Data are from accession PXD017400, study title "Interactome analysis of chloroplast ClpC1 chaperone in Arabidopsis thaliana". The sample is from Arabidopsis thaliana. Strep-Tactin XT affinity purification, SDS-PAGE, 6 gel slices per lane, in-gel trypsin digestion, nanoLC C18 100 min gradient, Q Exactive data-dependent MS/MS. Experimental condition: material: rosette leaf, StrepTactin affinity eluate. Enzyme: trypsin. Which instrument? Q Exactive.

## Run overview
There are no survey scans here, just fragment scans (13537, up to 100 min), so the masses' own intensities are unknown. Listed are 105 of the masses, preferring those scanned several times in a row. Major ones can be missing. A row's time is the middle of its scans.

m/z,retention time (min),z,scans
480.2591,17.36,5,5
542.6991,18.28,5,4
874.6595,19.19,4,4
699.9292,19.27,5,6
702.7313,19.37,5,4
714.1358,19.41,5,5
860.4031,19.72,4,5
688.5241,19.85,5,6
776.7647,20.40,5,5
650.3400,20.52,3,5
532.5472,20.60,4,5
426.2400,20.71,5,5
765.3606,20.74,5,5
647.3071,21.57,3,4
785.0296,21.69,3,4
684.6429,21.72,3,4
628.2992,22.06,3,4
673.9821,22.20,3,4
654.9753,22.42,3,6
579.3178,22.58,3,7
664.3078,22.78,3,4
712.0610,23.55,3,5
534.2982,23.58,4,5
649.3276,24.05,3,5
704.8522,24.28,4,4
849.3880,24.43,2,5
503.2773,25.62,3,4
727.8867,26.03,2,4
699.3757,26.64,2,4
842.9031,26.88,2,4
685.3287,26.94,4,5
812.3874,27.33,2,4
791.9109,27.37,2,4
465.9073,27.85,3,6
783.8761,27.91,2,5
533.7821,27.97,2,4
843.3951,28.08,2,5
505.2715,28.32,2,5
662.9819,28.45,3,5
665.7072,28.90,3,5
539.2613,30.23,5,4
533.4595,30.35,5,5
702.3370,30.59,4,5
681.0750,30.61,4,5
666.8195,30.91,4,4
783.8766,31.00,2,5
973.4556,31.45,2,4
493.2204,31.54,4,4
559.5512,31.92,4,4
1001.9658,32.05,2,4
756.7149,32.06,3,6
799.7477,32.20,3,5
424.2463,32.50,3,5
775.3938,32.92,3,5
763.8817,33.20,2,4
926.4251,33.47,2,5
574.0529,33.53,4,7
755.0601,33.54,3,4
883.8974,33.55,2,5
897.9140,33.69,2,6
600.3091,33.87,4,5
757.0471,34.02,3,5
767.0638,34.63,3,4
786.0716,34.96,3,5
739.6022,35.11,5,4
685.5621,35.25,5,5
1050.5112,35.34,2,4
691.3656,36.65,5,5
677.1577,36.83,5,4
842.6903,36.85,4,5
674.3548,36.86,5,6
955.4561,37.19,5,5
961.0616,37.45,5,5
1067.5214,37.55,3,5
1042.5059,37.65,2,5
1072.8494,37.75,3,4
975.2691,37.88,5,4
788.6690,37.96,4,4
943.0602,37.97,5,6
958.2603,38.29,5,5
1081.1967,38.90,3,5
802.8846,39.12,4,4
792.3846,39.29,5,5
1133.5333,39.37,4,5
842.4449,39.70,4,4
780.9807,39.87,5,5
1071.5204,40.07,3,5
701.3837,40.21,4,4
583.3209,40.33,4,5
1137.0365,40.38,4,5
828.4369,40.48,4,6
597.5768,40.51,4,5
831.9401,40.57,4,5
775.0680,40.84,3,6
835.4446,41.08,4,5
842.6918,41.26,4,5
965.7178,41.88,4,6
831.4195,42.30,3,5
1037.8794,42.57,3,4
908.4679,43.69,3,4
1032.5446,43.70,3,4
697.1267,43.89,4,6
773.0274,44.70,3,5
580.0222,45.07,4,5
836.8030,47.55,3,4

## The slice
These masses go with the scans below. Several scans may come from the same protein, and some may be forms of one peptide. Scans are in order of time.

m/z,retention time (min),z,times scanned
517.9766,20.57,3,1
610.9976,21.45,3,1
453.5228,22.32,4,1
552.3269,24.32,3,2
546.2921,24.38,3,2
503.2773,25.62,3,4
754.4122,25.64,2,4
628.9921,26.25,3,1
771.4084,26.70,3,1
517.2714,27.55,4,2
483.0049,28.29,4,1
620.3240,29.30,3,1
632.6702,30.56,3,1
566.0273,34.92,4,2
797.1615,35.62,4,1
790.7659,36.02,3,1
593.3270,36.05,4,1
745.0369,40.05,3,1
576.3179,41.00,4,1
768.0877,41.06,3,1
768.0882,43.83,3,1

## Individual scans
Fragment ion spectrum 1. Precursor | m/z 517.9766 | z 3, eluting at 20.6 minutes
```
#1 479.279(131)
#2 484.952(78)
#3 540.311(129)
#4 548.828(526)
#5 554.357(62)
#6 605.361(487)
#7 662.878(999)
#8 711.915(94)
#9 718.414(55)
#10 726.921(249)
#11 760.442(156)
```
Match: VKDLPGVRYHIVR - 90%
From: Small ribosomal subunit protein uS12cz/uS12cy (rps12-A, P62126)
Fragment matches:
m/z 484.952: y12^3
m/z 540.311: y9-NH3^2
m/z 548.828: y9^2
m/z 605.361: y10^2
m/z 662.878: y11^2
m/z 718.414: y12-NH3^2
m/z 726.921: y12^2

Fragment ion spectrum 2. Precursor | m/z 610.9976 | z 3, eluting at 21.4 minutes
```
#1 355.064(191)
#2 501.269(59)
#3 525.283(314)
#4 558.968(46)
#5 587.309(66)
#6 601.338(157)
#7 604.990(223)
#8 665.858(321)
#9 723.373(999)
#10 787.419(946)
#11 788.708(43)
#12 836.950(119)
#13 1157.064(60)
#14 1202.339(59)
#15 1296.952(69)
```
Match: ASVKDETLSQRIEQAR - 90%
From: Protein CHLORORESPIRATORY REDUCTION 41, chloroplastic (CRR41, Q9C685)
Fragment matches:
m/z 501.269: b5
m/z 525.283: y13^3
m/z 601.338: y10^2
m/z 604.990: prec-H2O^3
m/z 665.858: y11^2
m/z 723.373: y12^2
m/z 787.419: y13^2
m/z 836.950: y14^2

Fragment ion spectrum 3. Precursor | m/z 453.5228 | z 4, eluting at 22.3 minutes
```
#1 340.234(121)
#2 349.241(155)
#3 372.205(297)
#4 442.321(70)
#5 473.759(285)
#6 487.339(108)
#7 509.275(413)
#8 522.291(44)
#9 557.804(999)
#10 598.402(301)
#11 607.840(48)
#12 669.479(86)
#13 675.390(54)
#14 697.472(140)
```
Match: RISLKVPAGVDSGSRLR - 90%
From: Chaperone protein dnaJ A6, chloroplastic (DJA6, Q9SJZ7)
Fragment matches:
m/z 340.234: b6-H2O^2
m/z 349.241: b6^2
m/z 372.205: y11^3
m/z 473.759: y9^2
m/z 509.275: y10^2
m/z 557.804: y11^2
m/z 598.402: b5
m/z 669.479: a6
m/z 675.390: y6
m/z 697.472: b6

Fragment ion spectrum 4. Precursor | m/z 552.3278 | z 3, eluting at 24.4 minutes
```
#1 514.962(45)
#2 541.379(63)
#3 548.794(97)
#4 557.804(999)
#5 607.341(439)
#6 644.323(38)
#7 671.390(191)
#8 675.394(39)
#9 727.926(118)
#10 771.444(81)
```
Relative to scan 3, the neutral mass is about 156.10 Da lighter. Shared peaks include scan 3's y6 and y11^2. Moved by the same mass: scan 3's b6 to 541.379 (b5 here).
Match: ISLKVPAGVDSGSRLR - 90%
From: Chaperone protein dnaJ A6, chloroplastic (DJA6, Q9SJZ7)
Fragment matches:
m/z 541.379: b5
m/z 548.794: y11-H2O^2
m/z 557.804: y11^2
m/z 607.341: y12^2
m/z 671.390: y13^2
m/z 675.394: y6
m/z 727.926: y14^2
m/z 771.444: y15^2

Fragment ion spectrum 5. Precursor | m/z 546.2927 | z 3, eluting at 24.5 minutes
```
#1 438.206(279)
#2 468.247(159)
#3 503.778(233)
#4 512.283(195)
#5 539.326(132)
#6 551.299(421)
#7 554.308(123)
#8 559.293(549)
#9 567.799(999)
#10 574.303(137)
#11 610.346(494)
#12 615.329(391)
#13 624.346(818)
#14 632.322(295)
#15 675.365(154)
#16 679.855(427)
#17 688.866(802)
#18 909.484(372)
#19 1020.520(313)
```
Match: NVSHLKTEPQLELE - 99%
From: Single-stranded DNA-binding protein WHY2, mitochondrial (WHY2, Q8VYF7)
Fragment matches:
m/z 438.206: b4
m/z 468.247: int(EPQL)
m/z 503.778: b9^2
m/z 551.299: b5
m/z 559.293: b10-NH3^2
m/z 567.799: b10^2
m/z 615.329: b11-H2O^2
m/z 624.346: b11^2
m/z 679.855: b12-H2O^2
m/z 688.866: b12^2
m/z 909.484: b8

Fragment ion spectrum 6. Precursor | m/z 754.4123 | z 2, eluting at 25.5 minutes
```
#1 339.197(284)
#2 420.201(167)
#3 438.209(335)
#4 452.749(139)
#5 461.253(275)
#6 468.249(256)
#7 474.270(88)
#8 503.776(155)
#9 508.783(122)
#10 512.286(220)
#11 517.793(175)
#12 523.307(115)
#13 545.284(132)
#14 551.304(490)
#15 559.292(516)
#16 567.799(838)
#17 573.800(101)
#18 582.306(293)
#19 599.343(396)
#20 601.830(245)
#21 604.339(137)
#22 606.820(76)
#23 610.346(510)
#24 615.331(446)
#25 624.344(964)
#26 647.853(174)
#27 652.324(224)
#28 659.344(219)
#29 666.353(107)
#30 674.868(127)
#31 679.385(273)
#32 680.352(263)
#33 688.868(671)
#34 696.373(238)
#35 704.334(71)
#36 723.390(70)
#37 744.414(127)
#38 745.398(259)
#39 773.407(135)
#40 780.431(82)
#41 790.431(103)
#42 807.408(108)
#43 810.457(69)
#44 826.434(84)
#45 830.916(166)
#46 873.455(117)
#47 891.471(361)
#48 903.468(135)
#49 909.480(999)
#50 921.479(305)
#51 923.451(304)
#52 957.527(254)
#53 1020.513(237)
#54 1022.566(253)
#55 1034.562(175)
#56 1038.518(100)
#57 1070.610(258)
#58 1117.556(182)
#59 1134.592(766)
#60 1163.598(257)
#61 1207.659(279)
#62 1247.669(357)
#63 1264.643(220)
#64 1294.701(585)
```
Relative to scan 5, the neutral mass is about 129.05 Da lighter. Shared peaks include scan 5's b4, b5, b8, b9^2, b10^2, b11^2 and b12^2.
Match: NVSHLKTEPQLEL - 99%
From: Single-stranded DNA-binding protein WHY2, mitochondrial (WHY2, Q8VYF7)
Fragment matches:
m/z 420.201: b4-H2O
m/z 438.209: b4
m/z 468.249: int(EPQL)
m/z 503.776: b9^2
m/z 551.304: b5
m/z 559.292: b10-NH3^2
m/z 567.799: b10^2
m/z 582.306: y5-NH3
m/z 599.343: y5
m/z 604.339: y10^2
m/z 615.331: b11-H2O^2
m/z 624.344: b11^2
m/z 647.853: y11^2
m/z 679.385: b6
m/z 680.352: b12-NH3^2
m/z 688.868: b12^2
m/z 745.398: prec-H2O^2
m/z 780.431: b7
m/z 891.471: b8-H2O
m/z 909.480: b8
m/z 957.527: y8
m/z 1070.610: y9
m/z 1117.556: b10-NH3
m/z 1134.592: b10
m/z 1207.659: y10
m/z 1247.669: b11
m/z 1294.701: y11

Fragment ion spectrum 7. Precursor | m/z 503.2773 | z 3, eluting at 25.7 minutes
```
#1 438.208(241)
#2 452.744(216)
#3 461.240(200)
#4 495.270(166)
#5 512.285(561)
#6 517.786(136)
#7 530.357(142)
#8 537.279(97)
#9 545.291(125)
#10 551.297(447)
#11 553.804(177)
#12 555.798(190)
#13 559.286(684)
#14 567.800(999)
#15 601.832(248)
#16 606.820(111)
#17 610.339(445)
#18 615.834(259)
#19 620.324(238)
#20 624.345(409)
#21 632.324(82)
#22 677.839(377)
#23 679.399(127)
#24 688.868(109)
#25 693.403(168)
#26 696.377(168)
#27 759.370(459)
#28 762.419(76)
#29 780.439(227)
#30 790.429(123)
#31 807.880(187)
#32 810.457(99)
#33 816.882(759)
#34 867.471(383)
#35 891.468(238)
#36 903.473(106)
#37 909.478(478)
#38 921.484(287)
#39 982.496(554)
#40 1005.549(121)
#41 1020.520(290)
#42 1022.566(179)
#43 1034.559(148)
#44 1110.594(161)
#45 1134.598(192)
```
The same neutral mass as scan 6, at another charge and at about the same time. The peaks in common include that scan's b5, b6, b7, b8, b10, b10^2, b11^2 and b12^2.
Match: NVSHLKTEPQLEL - 99%
From: Single-stranded DNA-binding protein WHY2, mitochondrial (WHY2, Q8VYF7)
Fragment matches:
m/z 438.208: b4
m/z 551.297: b5
m/z 559.286: b10-NH3^2
m/z 567.800: b10^2
m/z 615.834: b11-NH3^2
m/z 624.345: b11^2
m/z 679.399: b6
m/z 688.868: b12^2
m/z 762.419: b7-H2O
m/z 780.439: b7
m/z 891.468: b8-H2O
m/z 909.478: b8
m/z 1134.598: b10

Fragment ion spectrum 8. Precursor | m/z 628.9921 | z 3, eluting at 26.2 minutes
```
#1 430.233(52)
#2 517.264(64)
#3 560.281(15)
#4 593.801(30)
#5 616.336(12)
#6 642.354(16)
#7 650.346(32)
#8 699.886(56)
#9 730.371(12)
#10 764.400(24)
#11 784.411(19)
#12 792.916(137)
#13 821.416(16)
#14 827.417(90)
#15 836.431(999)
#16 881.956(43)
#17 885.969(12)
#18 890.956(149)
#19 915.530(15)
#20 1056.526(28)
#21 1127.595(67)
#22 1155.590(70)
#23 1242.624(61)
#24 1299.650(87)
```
Match: NVSGEVIRWNNVSGPEK - 99%
From: At1g63610 (F24D7.19, Q9CAC8)
Fragment matches:
m/z 430.233: y4
m/z 517.264: y5
m/z 593.801: y10^2
m/z 616.336: y6
m/z 650.346: y11^2
m/z 699.886: y12^2
m/z 730.371: y7
m/z 764.400: y13^2
m/z 784.411: y14-NH3^2
m/z 792.916: y14^2
m/z 827.417: y15-H2O^2
m/z 836.431: y15^2
m/z 885.969: y16^2
m/z 1127.595: a10
m/z 1155.590: b10

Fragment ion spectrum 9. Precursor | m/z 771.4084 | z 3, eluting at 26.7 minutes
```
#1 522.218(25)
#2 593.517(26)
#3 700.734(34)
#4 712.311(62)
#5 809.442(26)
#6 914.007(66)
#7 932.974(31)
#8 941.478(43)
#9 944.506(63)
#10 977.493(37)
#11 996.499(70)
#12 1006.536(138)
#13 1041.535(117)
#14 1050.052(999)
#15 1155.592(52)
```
Against scan 8, the neutral mass is about 427.25 Da heavier. The peaks in common include scan 8's b10. Moved by the same mass, divided by the ion's charge: that scan's y5 to 944.506 (y9 here), y14^2 to 1006.536 (y18^2 here), y15^2 to 1050.052 (y19^2 here).
Match: NVSGEVIRWNNVSGPEKIDAK - 90%
From: At1g63610 (F24D7.19, Q9CAC8)
Fragment matches:
m/z 944.506: y9
m/z 1006.536: y18^2
m/z 1041.535: b9
m/z 1050.052: y19^2
m/z 1155.592: b10

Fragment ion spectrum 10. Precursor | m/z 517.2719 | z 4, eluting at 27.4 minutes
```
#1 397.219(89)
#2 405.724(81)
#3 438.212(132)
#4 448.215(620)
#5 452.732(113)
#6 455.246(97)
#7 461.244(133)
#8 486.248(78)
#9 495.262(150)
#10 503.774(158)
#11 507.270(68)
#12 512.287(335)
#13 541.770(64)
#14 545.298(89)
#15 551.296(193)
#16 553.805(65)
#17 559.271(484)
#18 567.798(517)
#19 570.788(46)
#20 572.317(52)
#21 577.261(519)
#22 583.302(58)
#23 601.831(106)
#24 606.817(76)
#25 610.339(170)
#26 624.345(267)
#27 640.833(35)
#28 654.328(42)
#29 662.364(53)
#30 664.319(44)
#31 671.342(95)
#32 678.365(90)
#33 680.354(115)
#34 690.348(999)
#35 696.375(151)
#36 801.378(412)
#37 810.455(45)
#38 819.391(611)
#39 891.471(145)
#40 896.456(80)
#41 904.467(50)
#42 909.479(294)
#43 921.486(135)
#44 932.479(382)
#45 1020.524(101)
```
Relative to scan 5, the neutral mass is about 429.20 Da heavier. Recurring here: scan 5's b4, b5, b8, b9^2, b10^2 and b11^2.
Match: NVSHLKTEPQLELEWDK - 99%
From: Single-stranded DNA-binding protein WHY2, mitochondrial (WHY2, Q8VYF7)
Fragment matches:
m/z 438.212: b4
m/z 448.215: y3
m/z 455.246: b8^2
m/z 495.262: b9-NH3^2
m/z 503.774: b9^2
m/z 551.296: b5
m/z 567.798: b10^2
m/z 570.788: y9-NH3^2
m/z 577.261: y4
m/z 624.345: b11^2
m/z 662.364: b6-NH3
m/z 680.354: b12-NH3^2
m/z 690.348: y5
m/z 801.378: y6-H2O
m/z 819.391: y6
m/z 891.471: b8-H2O
m/z 909.479: b8
m/z 932.479: y7

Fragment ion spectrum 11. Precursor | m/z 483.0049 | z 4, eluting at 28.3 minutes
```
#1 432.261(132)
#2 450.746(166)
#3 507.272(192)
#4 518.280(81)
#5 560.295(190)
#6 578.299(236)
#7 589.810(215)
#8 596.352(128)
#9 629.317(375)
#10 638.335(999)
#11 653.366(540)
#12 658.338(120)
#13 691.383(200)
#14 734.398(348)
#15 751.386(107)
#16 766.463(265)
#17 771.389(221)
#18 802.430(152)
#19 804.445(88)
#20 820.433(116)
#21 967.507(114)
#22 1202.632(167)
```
Match: GIEKPEPPNFEIGW(diox)KR - 40%; anything else - 60%
From: Protein CHLORORESPIRATORY REDUCTION 41, chloroplastic (CRR41, Q9C685), if the peptide is right
Fragment matches:
m/z 560.295: y4-H2O
m/z 578.299: y4
m/z 589.810: y9^2
m/z 629.317: y10-H2O^2
m/z 638.335: y10^2
m/z 691.383: y5
m/z 751.386: b7
m/z 802.430: y6-H2O
m/z 820.433: y6
m/z 967.507: y7

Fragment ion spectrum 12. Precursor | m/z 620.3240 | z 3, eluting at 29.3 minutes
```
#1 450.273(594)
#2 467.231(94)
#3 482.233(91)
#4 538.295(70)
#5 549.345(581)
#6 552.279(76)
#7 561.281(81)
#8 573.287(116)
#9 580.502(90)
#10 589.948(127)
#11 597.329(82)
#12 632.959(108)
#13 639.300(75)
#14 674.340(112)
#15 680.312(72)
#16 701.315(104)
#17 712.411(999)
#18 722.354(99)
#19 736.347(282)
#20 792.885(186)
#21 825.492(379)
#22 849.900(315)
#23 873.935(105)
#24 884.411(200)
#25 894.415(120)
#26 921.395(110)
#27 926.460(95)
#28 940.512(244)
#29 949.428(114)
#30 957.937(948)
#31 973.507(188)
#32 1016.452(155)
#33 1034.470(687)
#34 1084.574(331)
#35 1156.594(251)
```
Match: LSKEDTTGSDLYVGFVK - 99%
From: Beta-amylase 3, chloroplastic (BAM3, O23553)
Fragment matches:
m/z 450.273: y4
m/z 467.231: int(YVGF)
m/z 549.345: y5
m/z 573.287: b5
m/z 674.340: b6
m/z 712.411: y6
m/z 825.492: y7
m/z 940.512: y8
m/z 1016.452: b10-H2O
m/z 1034.470: b10
m/z 1084.574: y10

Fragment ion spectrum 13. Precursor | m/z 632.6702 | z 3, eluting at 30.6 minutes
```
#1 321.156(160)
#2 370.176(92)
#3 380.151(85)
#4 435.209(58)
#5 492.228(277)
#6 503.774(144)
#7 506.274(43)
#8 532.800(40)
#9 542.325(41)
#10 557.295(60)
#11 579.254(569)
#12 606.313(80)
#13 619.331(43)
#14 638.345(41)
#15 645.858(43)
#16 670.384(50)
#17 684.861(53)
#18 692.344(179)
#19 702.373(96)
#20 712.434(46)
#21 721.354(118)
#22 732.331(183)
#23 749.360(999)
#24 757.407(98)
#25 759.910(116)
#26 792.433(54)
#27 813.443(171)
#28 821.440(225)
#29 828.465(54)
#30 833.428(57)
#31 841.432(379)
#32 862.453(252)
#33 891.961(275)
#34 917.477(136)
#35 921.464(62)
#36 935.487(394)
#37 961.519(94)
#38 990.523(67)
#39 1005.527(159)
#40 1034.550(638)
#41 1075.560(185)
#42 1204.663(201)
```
Match: ITYDLSKNVIGLSGNK(me)C(cam) - 90%
From: Protein ASPARTIC PROTEASE IN GUARD CELL 1 (ASPG1, Q9LS40)
Fragment matches:
m/z 321.156: y2
m/z 435.209: y3
m/z 492.228: y4
m/z 579.254: y5
m/z 606.313: b5
m/z 645.858: y12^2
m/z 692.344: y6
m/z 732.331: y7-NH3
m/z 749.360: y7
m/z 759.910: y14^2
m/z 821.440: b7
m/z 841.432: y15^2
m/z 862.453: y8
m/z 891.961: y16^2
m/z 917.477: b8-H2O
m/z 935.487: b8
m/z 961.519: y9
m/z 1034.550: b9
m/z 1075.560: y10
m/z 1204.663: b11

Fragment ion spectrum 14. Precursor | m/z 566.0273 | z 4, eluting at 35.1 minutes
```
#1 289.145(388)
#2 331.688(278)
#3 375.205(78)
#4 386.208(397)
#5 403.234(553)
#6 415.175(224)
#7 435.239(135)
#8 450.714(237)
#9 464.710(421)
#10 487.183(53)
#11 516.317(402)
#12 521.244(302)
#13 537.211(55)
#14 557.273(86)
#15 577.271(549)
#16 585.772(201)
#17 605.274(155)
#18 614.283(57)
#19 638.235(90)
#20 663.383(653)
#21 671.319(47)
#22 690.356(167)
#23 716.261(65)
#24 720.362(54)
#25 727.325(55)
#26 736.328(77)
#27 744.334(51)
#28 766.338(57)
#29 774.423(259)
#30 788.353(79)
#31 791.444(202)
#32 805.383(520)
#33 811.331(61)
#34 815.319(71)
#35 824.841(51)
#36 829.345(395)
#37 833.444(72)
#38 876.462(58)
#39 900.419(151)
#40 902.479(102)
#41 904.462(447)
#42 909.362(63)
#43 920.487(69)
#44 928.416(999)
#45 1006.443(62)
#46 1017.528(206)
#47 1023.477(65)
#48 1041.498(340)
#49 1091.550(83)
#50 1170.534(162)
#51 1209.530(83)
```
Match: no reliable match

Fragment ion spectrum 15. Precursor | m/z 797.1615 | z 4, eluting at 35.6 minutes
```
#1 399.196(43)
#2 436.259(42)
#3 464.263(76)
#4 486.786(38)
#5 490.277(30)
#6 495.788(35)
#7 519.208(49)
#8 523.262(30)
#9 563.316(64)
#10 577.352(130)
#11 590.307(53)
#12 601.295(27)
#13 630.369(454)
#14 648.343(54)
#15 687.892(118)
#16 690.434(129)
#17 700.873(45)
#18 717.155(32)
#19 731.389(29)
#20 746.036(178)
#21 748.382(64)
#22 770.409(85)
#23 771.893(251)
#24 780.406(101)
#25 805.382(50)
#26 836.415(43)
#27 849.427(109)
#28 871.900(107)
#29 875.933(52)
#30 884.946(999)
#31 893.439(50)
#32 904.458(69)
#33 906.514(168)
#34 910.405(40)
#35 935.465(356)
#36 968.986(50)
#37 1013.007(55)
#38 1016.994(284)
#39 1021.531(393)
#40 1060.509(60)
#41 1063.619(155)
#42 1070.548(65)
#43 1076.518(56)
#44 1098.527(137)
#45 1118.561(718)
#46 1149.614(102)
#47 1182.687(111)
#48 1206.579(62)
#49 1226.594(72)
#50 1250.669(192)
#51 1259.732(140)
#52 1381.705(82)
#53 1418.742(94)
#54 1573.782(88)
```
Match: AGVKEYKLTYYTPEYETKDTDILAAFR - 99%
From: Ribulose bisphosphate carboxylase large chain (rbcL, O03042)
Fragment matches:
m/z 436.259: b8-H2O^2
m/z 464.263: y4
m/z 486.786: b9-H2O^2
m/z 495.788: b9^2
m/z 519.208: int(PEYE)
m/z 577.352: y5
m/z 590.307: y15^3
m/z 648.343: b6
m/z 690.434: y6
m/z 771.893: y13^2
m/z 836.415: y14^2
m/z 875.933: y15-H2O^2
m/z 884.946: y15^2
m/z 906.514: y8
m/z 935.465: y16^2
m/z 1016.994: y17^2
m/z 1021.531: y9
m/z 1098.527: y18^2
m/z 1149.614: y10
m/z 1250.669: y11

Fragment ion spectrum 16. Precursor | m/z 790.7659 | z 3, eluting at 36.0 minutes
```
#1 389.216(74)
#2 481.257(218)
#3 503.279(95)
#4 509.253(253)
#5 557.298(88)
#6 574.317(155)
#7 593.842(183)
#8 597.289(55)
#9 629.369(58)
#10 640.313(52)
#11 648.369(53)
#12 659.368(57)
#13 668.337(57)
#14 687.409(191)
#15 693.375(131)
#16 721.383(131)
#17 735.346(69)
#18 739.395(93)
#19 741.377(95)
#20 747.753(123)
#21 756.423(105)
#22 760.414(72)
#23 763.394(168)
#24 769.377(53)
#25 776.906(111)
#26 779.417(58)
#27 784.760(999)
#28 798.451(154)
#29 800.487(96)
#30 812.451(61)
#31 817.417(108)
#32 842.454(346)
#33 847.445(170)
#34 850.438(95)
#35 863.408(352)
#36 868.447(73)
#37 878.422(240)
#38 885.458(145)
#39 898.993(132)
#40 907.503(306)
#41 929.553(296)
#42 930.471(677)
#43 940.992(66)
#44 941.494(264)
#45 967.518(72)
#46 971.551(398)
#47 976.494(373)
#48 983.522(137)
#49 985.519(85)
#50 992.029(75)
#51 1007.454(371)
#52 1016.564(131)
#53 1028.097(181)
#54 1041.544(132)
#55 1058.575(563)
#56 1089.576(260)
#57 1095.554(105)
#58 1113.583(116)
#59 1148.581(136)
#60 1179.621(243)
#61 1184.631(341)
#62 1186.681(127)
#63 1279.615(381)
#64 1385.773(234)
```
Match: EGEIKETVVGAAKEEIIANLEK - 99%
From: Thioredoxin H3 (TRX3, Q42403)
Fragment matches:
m/z 503.279: y4
m/z 557.298: b5
m/z 574.317: y5
m/z 593.842: y10^2
m/z 629.369: y11^2
m/z 668.337: b6-H2O
m/z 687.409: y6
m/z 693.375: y13^2
m/z 721.383: b14^2
m/z 747.753: y21^3
m/z 769.377: b7-H2O
m/z 776.906: b15-H2O^2
m/z 784.760: prec-H2O^3
m/z 800.487: y7
m/z 842.454: b16^2
m/z 868.447: b8-H2O
m/z 898.993: b17^2
m/z 907.503: y17^2
m/z 929.553: y8
m/z 967.518: b9-H2O
m/z 971.551: y18^2
m/z 985.519: b9
m/z 1028.097: y19^2
m/z 1041.544: y9-NH3
m/z 1058.575: y9
m/z 1095.554: b11-H2O
m/z 1113.583: b11
m/z 1184.631: b12
m/z 1186.681: y10
m/z 1385.773: y13

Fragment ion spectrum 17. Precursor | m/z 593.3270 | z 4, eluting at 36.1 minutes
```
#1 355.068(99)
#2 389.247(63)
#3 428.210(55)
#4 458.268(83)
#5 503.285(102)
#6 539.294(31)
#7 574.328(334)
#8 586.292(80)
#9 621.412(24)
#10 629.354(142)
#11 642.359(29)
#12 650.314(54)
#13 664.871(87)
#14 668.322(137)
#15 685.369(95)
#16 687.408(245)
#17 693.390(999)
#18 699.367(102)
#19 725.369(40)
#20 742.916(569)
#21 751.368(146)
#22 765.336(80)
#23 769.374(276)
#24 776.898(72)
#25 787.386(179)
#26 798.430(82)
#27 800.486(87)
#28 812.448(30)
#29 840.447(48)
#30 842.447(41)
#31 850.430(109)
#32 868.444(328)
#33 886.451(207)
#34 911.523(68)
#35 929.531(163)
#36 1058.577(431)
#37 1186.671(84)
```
Same neutral mass as scan 16, in a different charge state and at about the same time. The peaks in common include that scan's y4, y5, y6, y7, y9, y10, y11^2 and y13^2.
Match: EGEIKETVVGAAKEEIIANLEK - 99%
From: Thioredoxin H3 (TRX3, Q42403)
Fragment matches:
m/z 503.285: y4
m/z 574.328: y5
m/z 629.354: y11^2
m/z 664.871: y12^2
m/z 668.322: b6-H2O
m/z 687.408: y6
m/z 693.390: y13^2
m/z 742.916: y14^2
m/z 769.374: b7-H2O
m/z 776.898: b15-H2O^2
m/z 787.386: b7
m/z 800.486: y7
m/z 842.447: b16^2
m/z 868.444: b8-H2O
m/z 886.451: b8
m/z 911.523: y8-H2O
m/z 929.531: y8
m/z 1058.577: y9
m/z 1186.671: y10

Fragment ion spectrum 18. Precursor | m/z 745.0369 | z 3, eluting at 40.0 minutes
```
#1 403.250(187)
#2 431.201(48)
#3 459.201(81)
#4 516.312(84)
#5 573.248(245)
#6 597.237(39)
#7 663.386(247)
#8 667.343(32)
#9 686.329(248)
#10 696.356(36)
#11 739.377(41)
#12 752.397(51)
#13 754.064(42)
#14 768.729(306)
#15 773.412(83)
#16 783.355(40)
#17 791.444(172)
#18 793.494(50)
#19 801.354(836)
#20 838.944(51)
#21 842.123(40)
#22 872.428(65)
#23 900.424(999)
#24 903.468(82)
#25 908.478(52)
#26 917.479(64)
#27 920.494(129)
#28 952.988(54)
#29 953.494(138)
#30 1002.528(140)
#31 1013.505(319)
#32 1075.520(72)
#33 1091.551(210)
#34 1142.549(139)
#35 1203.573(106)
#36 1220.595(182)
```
Match: MLDNMVVPLENGDVDVTMLK - 60%; anything else - 40%
From: Nicotinate-nucleotide pyrophosphorylase [carboxylating], chloroplastic (QPT, Q9ZU32), if the peptide is right
Fragment matches:
m/z 667.343: y12^2
m/z 900.424: b8
m/z 1013.505: b9
m/z 1091.551: y10
m/z 1142.549: b10
m/z 1203.573: y11-NH3
m/z 1220.595: y11

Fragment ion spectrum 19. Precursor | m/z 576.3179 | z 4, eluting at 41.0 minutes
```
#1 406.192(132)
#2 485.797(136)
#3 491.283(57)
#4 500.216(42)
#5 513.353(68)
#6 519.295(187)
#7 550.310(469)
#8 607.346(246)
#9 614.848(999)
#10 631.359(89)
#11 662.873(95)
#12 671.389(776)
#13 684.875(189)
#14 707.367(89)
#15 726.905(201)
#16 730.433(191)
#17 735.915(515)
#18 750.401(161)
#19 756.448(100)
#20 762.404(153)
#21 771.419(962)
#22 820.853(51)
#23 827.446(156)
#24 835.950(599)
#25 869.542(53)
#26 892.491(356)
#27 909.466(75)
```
Match: YIELLEAEIEELNRQVGRK - 99%
From: At1g63610 (F24D7.19, Q9CAC8)
Fragment matches:
m/z 406.192: b3
m/z 485.797: y8^2
m/z 550.310: y9^2
m/z 614.848: y10^2
m/z 662.873: y11-NH3^2
m/z 671.389: y11^2
m/z 726.905: y12-H2O^2
m/z 735.915: y12^2
m/z 762.404: y13-H2O^2
m/z 771.419: y13^2
m/z 827.446: y14-NH3^2
m/z 835.950: y14^2
m/z 892.491: y15^2

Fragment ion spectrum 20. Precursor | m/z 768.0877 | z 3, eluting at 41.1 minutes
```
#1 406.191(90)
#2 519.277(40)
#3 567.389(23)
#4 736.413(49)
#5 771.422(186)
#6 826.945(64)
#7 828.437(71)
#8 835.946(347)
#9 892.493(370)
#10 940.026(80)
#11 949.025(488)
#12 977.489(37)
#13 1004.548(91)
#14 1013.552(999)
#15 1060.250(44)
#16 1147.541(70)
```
The same neutral mass as scan 19, in a different charge state and at about the same time. The peaks in common include that scan's b3, y13^2, y14^2 and y15^2.
Match: YIELLEAEIEELNRQVGRK - 90%
From: At1g63610 (F24D7.19, Q9CAC8)
Fragment matches:
m/z 406.191: b3
m/z 519.277: b4
m/z 771.422: y13^2
m/z 826.945: y14-H2O^2
m/z 835.946: y14^2
m/z 892.493: y15^2
m/z 940.026: y16-H2O^2
m/z 949.025: y16^2
m/z 1004.548: y17-H2O^2
m/z 1013.552: y17^2

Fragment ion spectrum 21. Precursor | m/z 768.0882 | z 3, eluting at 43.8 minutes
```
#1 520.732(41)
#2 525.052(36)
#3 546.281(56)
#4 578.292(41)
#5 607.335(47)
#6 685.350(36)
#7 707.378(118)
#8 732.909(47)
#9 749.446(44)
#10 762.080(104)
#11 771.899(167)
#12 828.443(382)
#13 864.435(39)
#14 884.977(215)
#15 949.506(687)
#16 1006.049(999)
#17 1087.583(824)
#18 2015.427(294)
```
Match: KYIELLEAEIEELNRQVGR - 90%
From: At1g63610 (F24D7.19, Q9CAC8)
Fragment matches:
m/z 607.335: y10^2
m/z 707.378: y12^2
m/z 762.080: prec-H2O^3
m/z 771.899: y13^2
m/z 828.443: y14^2
m/z 884.977: y15^2
m/z 949.506: y16^2
m/z 1006.049: y17^2
m/z 1087.583: y18^2

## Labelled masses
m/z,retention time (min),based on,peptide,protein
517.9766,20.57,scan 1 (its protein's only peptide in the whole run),VKDLPGVRYHIVR,rps12-A (rests on one peptide)
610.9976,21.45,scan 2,ASVKDETLSQRIEQAR,CRR41
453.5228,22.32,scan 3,RISLKVPAGVDSGSRLR,DJA6
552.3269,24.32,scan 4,ISLKVPAGVDSGSRLR,DJA6
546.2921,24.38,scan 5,NVSHLKTEPQLELE,WHY2
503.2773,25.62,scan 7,NVSHLKTEPQLEL,WHY2
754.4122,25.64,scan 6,NVSHLKTEPQLEL,WHY2
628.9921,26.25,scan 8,NVSGEVIRWNNVSGPEK,F24D7.19
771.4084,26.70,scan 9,NVSGEVIRWNNVSGPEKIDAK,F24D7.19
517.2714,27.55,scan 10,NVSHLKTEPQLELEWDK,WHY2
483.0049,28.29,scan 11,GIEKPEPPNFEIGW(diox)KR (only a guess),"CRR41, if the peptide is right"
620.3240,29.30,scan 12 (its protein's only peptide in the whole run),LSKEDTTGSDLYVGFVK,BAM3 (rests on one peptide)
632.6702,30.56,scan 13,ITYDLSKNVIGLSGNK(me)C(cam),ASPG1
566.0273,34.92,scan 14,unknown,-
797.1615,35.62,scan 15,AGVKEYKLTYYTPEYETKDTDILAAFR,rbcL
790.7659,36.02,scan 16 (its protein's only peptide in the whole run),EGEIKETVVGAAKEEIIANLEK,TRX3 (rests on one peptide)
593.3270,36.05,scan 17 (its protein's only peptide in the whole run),EGEIKETVVGAAKEEIIANLEK,TRX3 (rests on one peptide)
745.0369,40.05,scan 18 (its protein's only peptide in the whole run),MLDNMVVPLENGDVDVTMLK (uncertain),"QPT, if the peptide is right (rests on one peptide)"
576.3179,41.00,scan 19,YIELLEAEIEELNRQVGRK,F24D7.19
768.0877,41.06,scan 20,YIELLEAEIEELNRQVGRK,F24D7.19
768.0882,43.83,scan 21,KYIELLEAEIEELNRQVGR,F24D7.19

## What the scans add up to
- Scans 3 and 4: 2 peptides of Chaperone protein dnaJ A6, chloroplastic (DJA6, Q9SJZ7). These scans cover residues 294-310 of its 442 residues.
- Scans 5, 6, 7 and 10: 3 peptides of Single-stranded DNA-binding protein WHY2, mitochondrial (WHY2, Q8VYF7). These scans cover residues 222-238 of its 238 residues.
- Scans 8, 9, 19, 20 and 21: 4 peptides of At1g63610 (F24D7.19, Q9CAC8). These scans cover residues 195-235 of its 340 residues.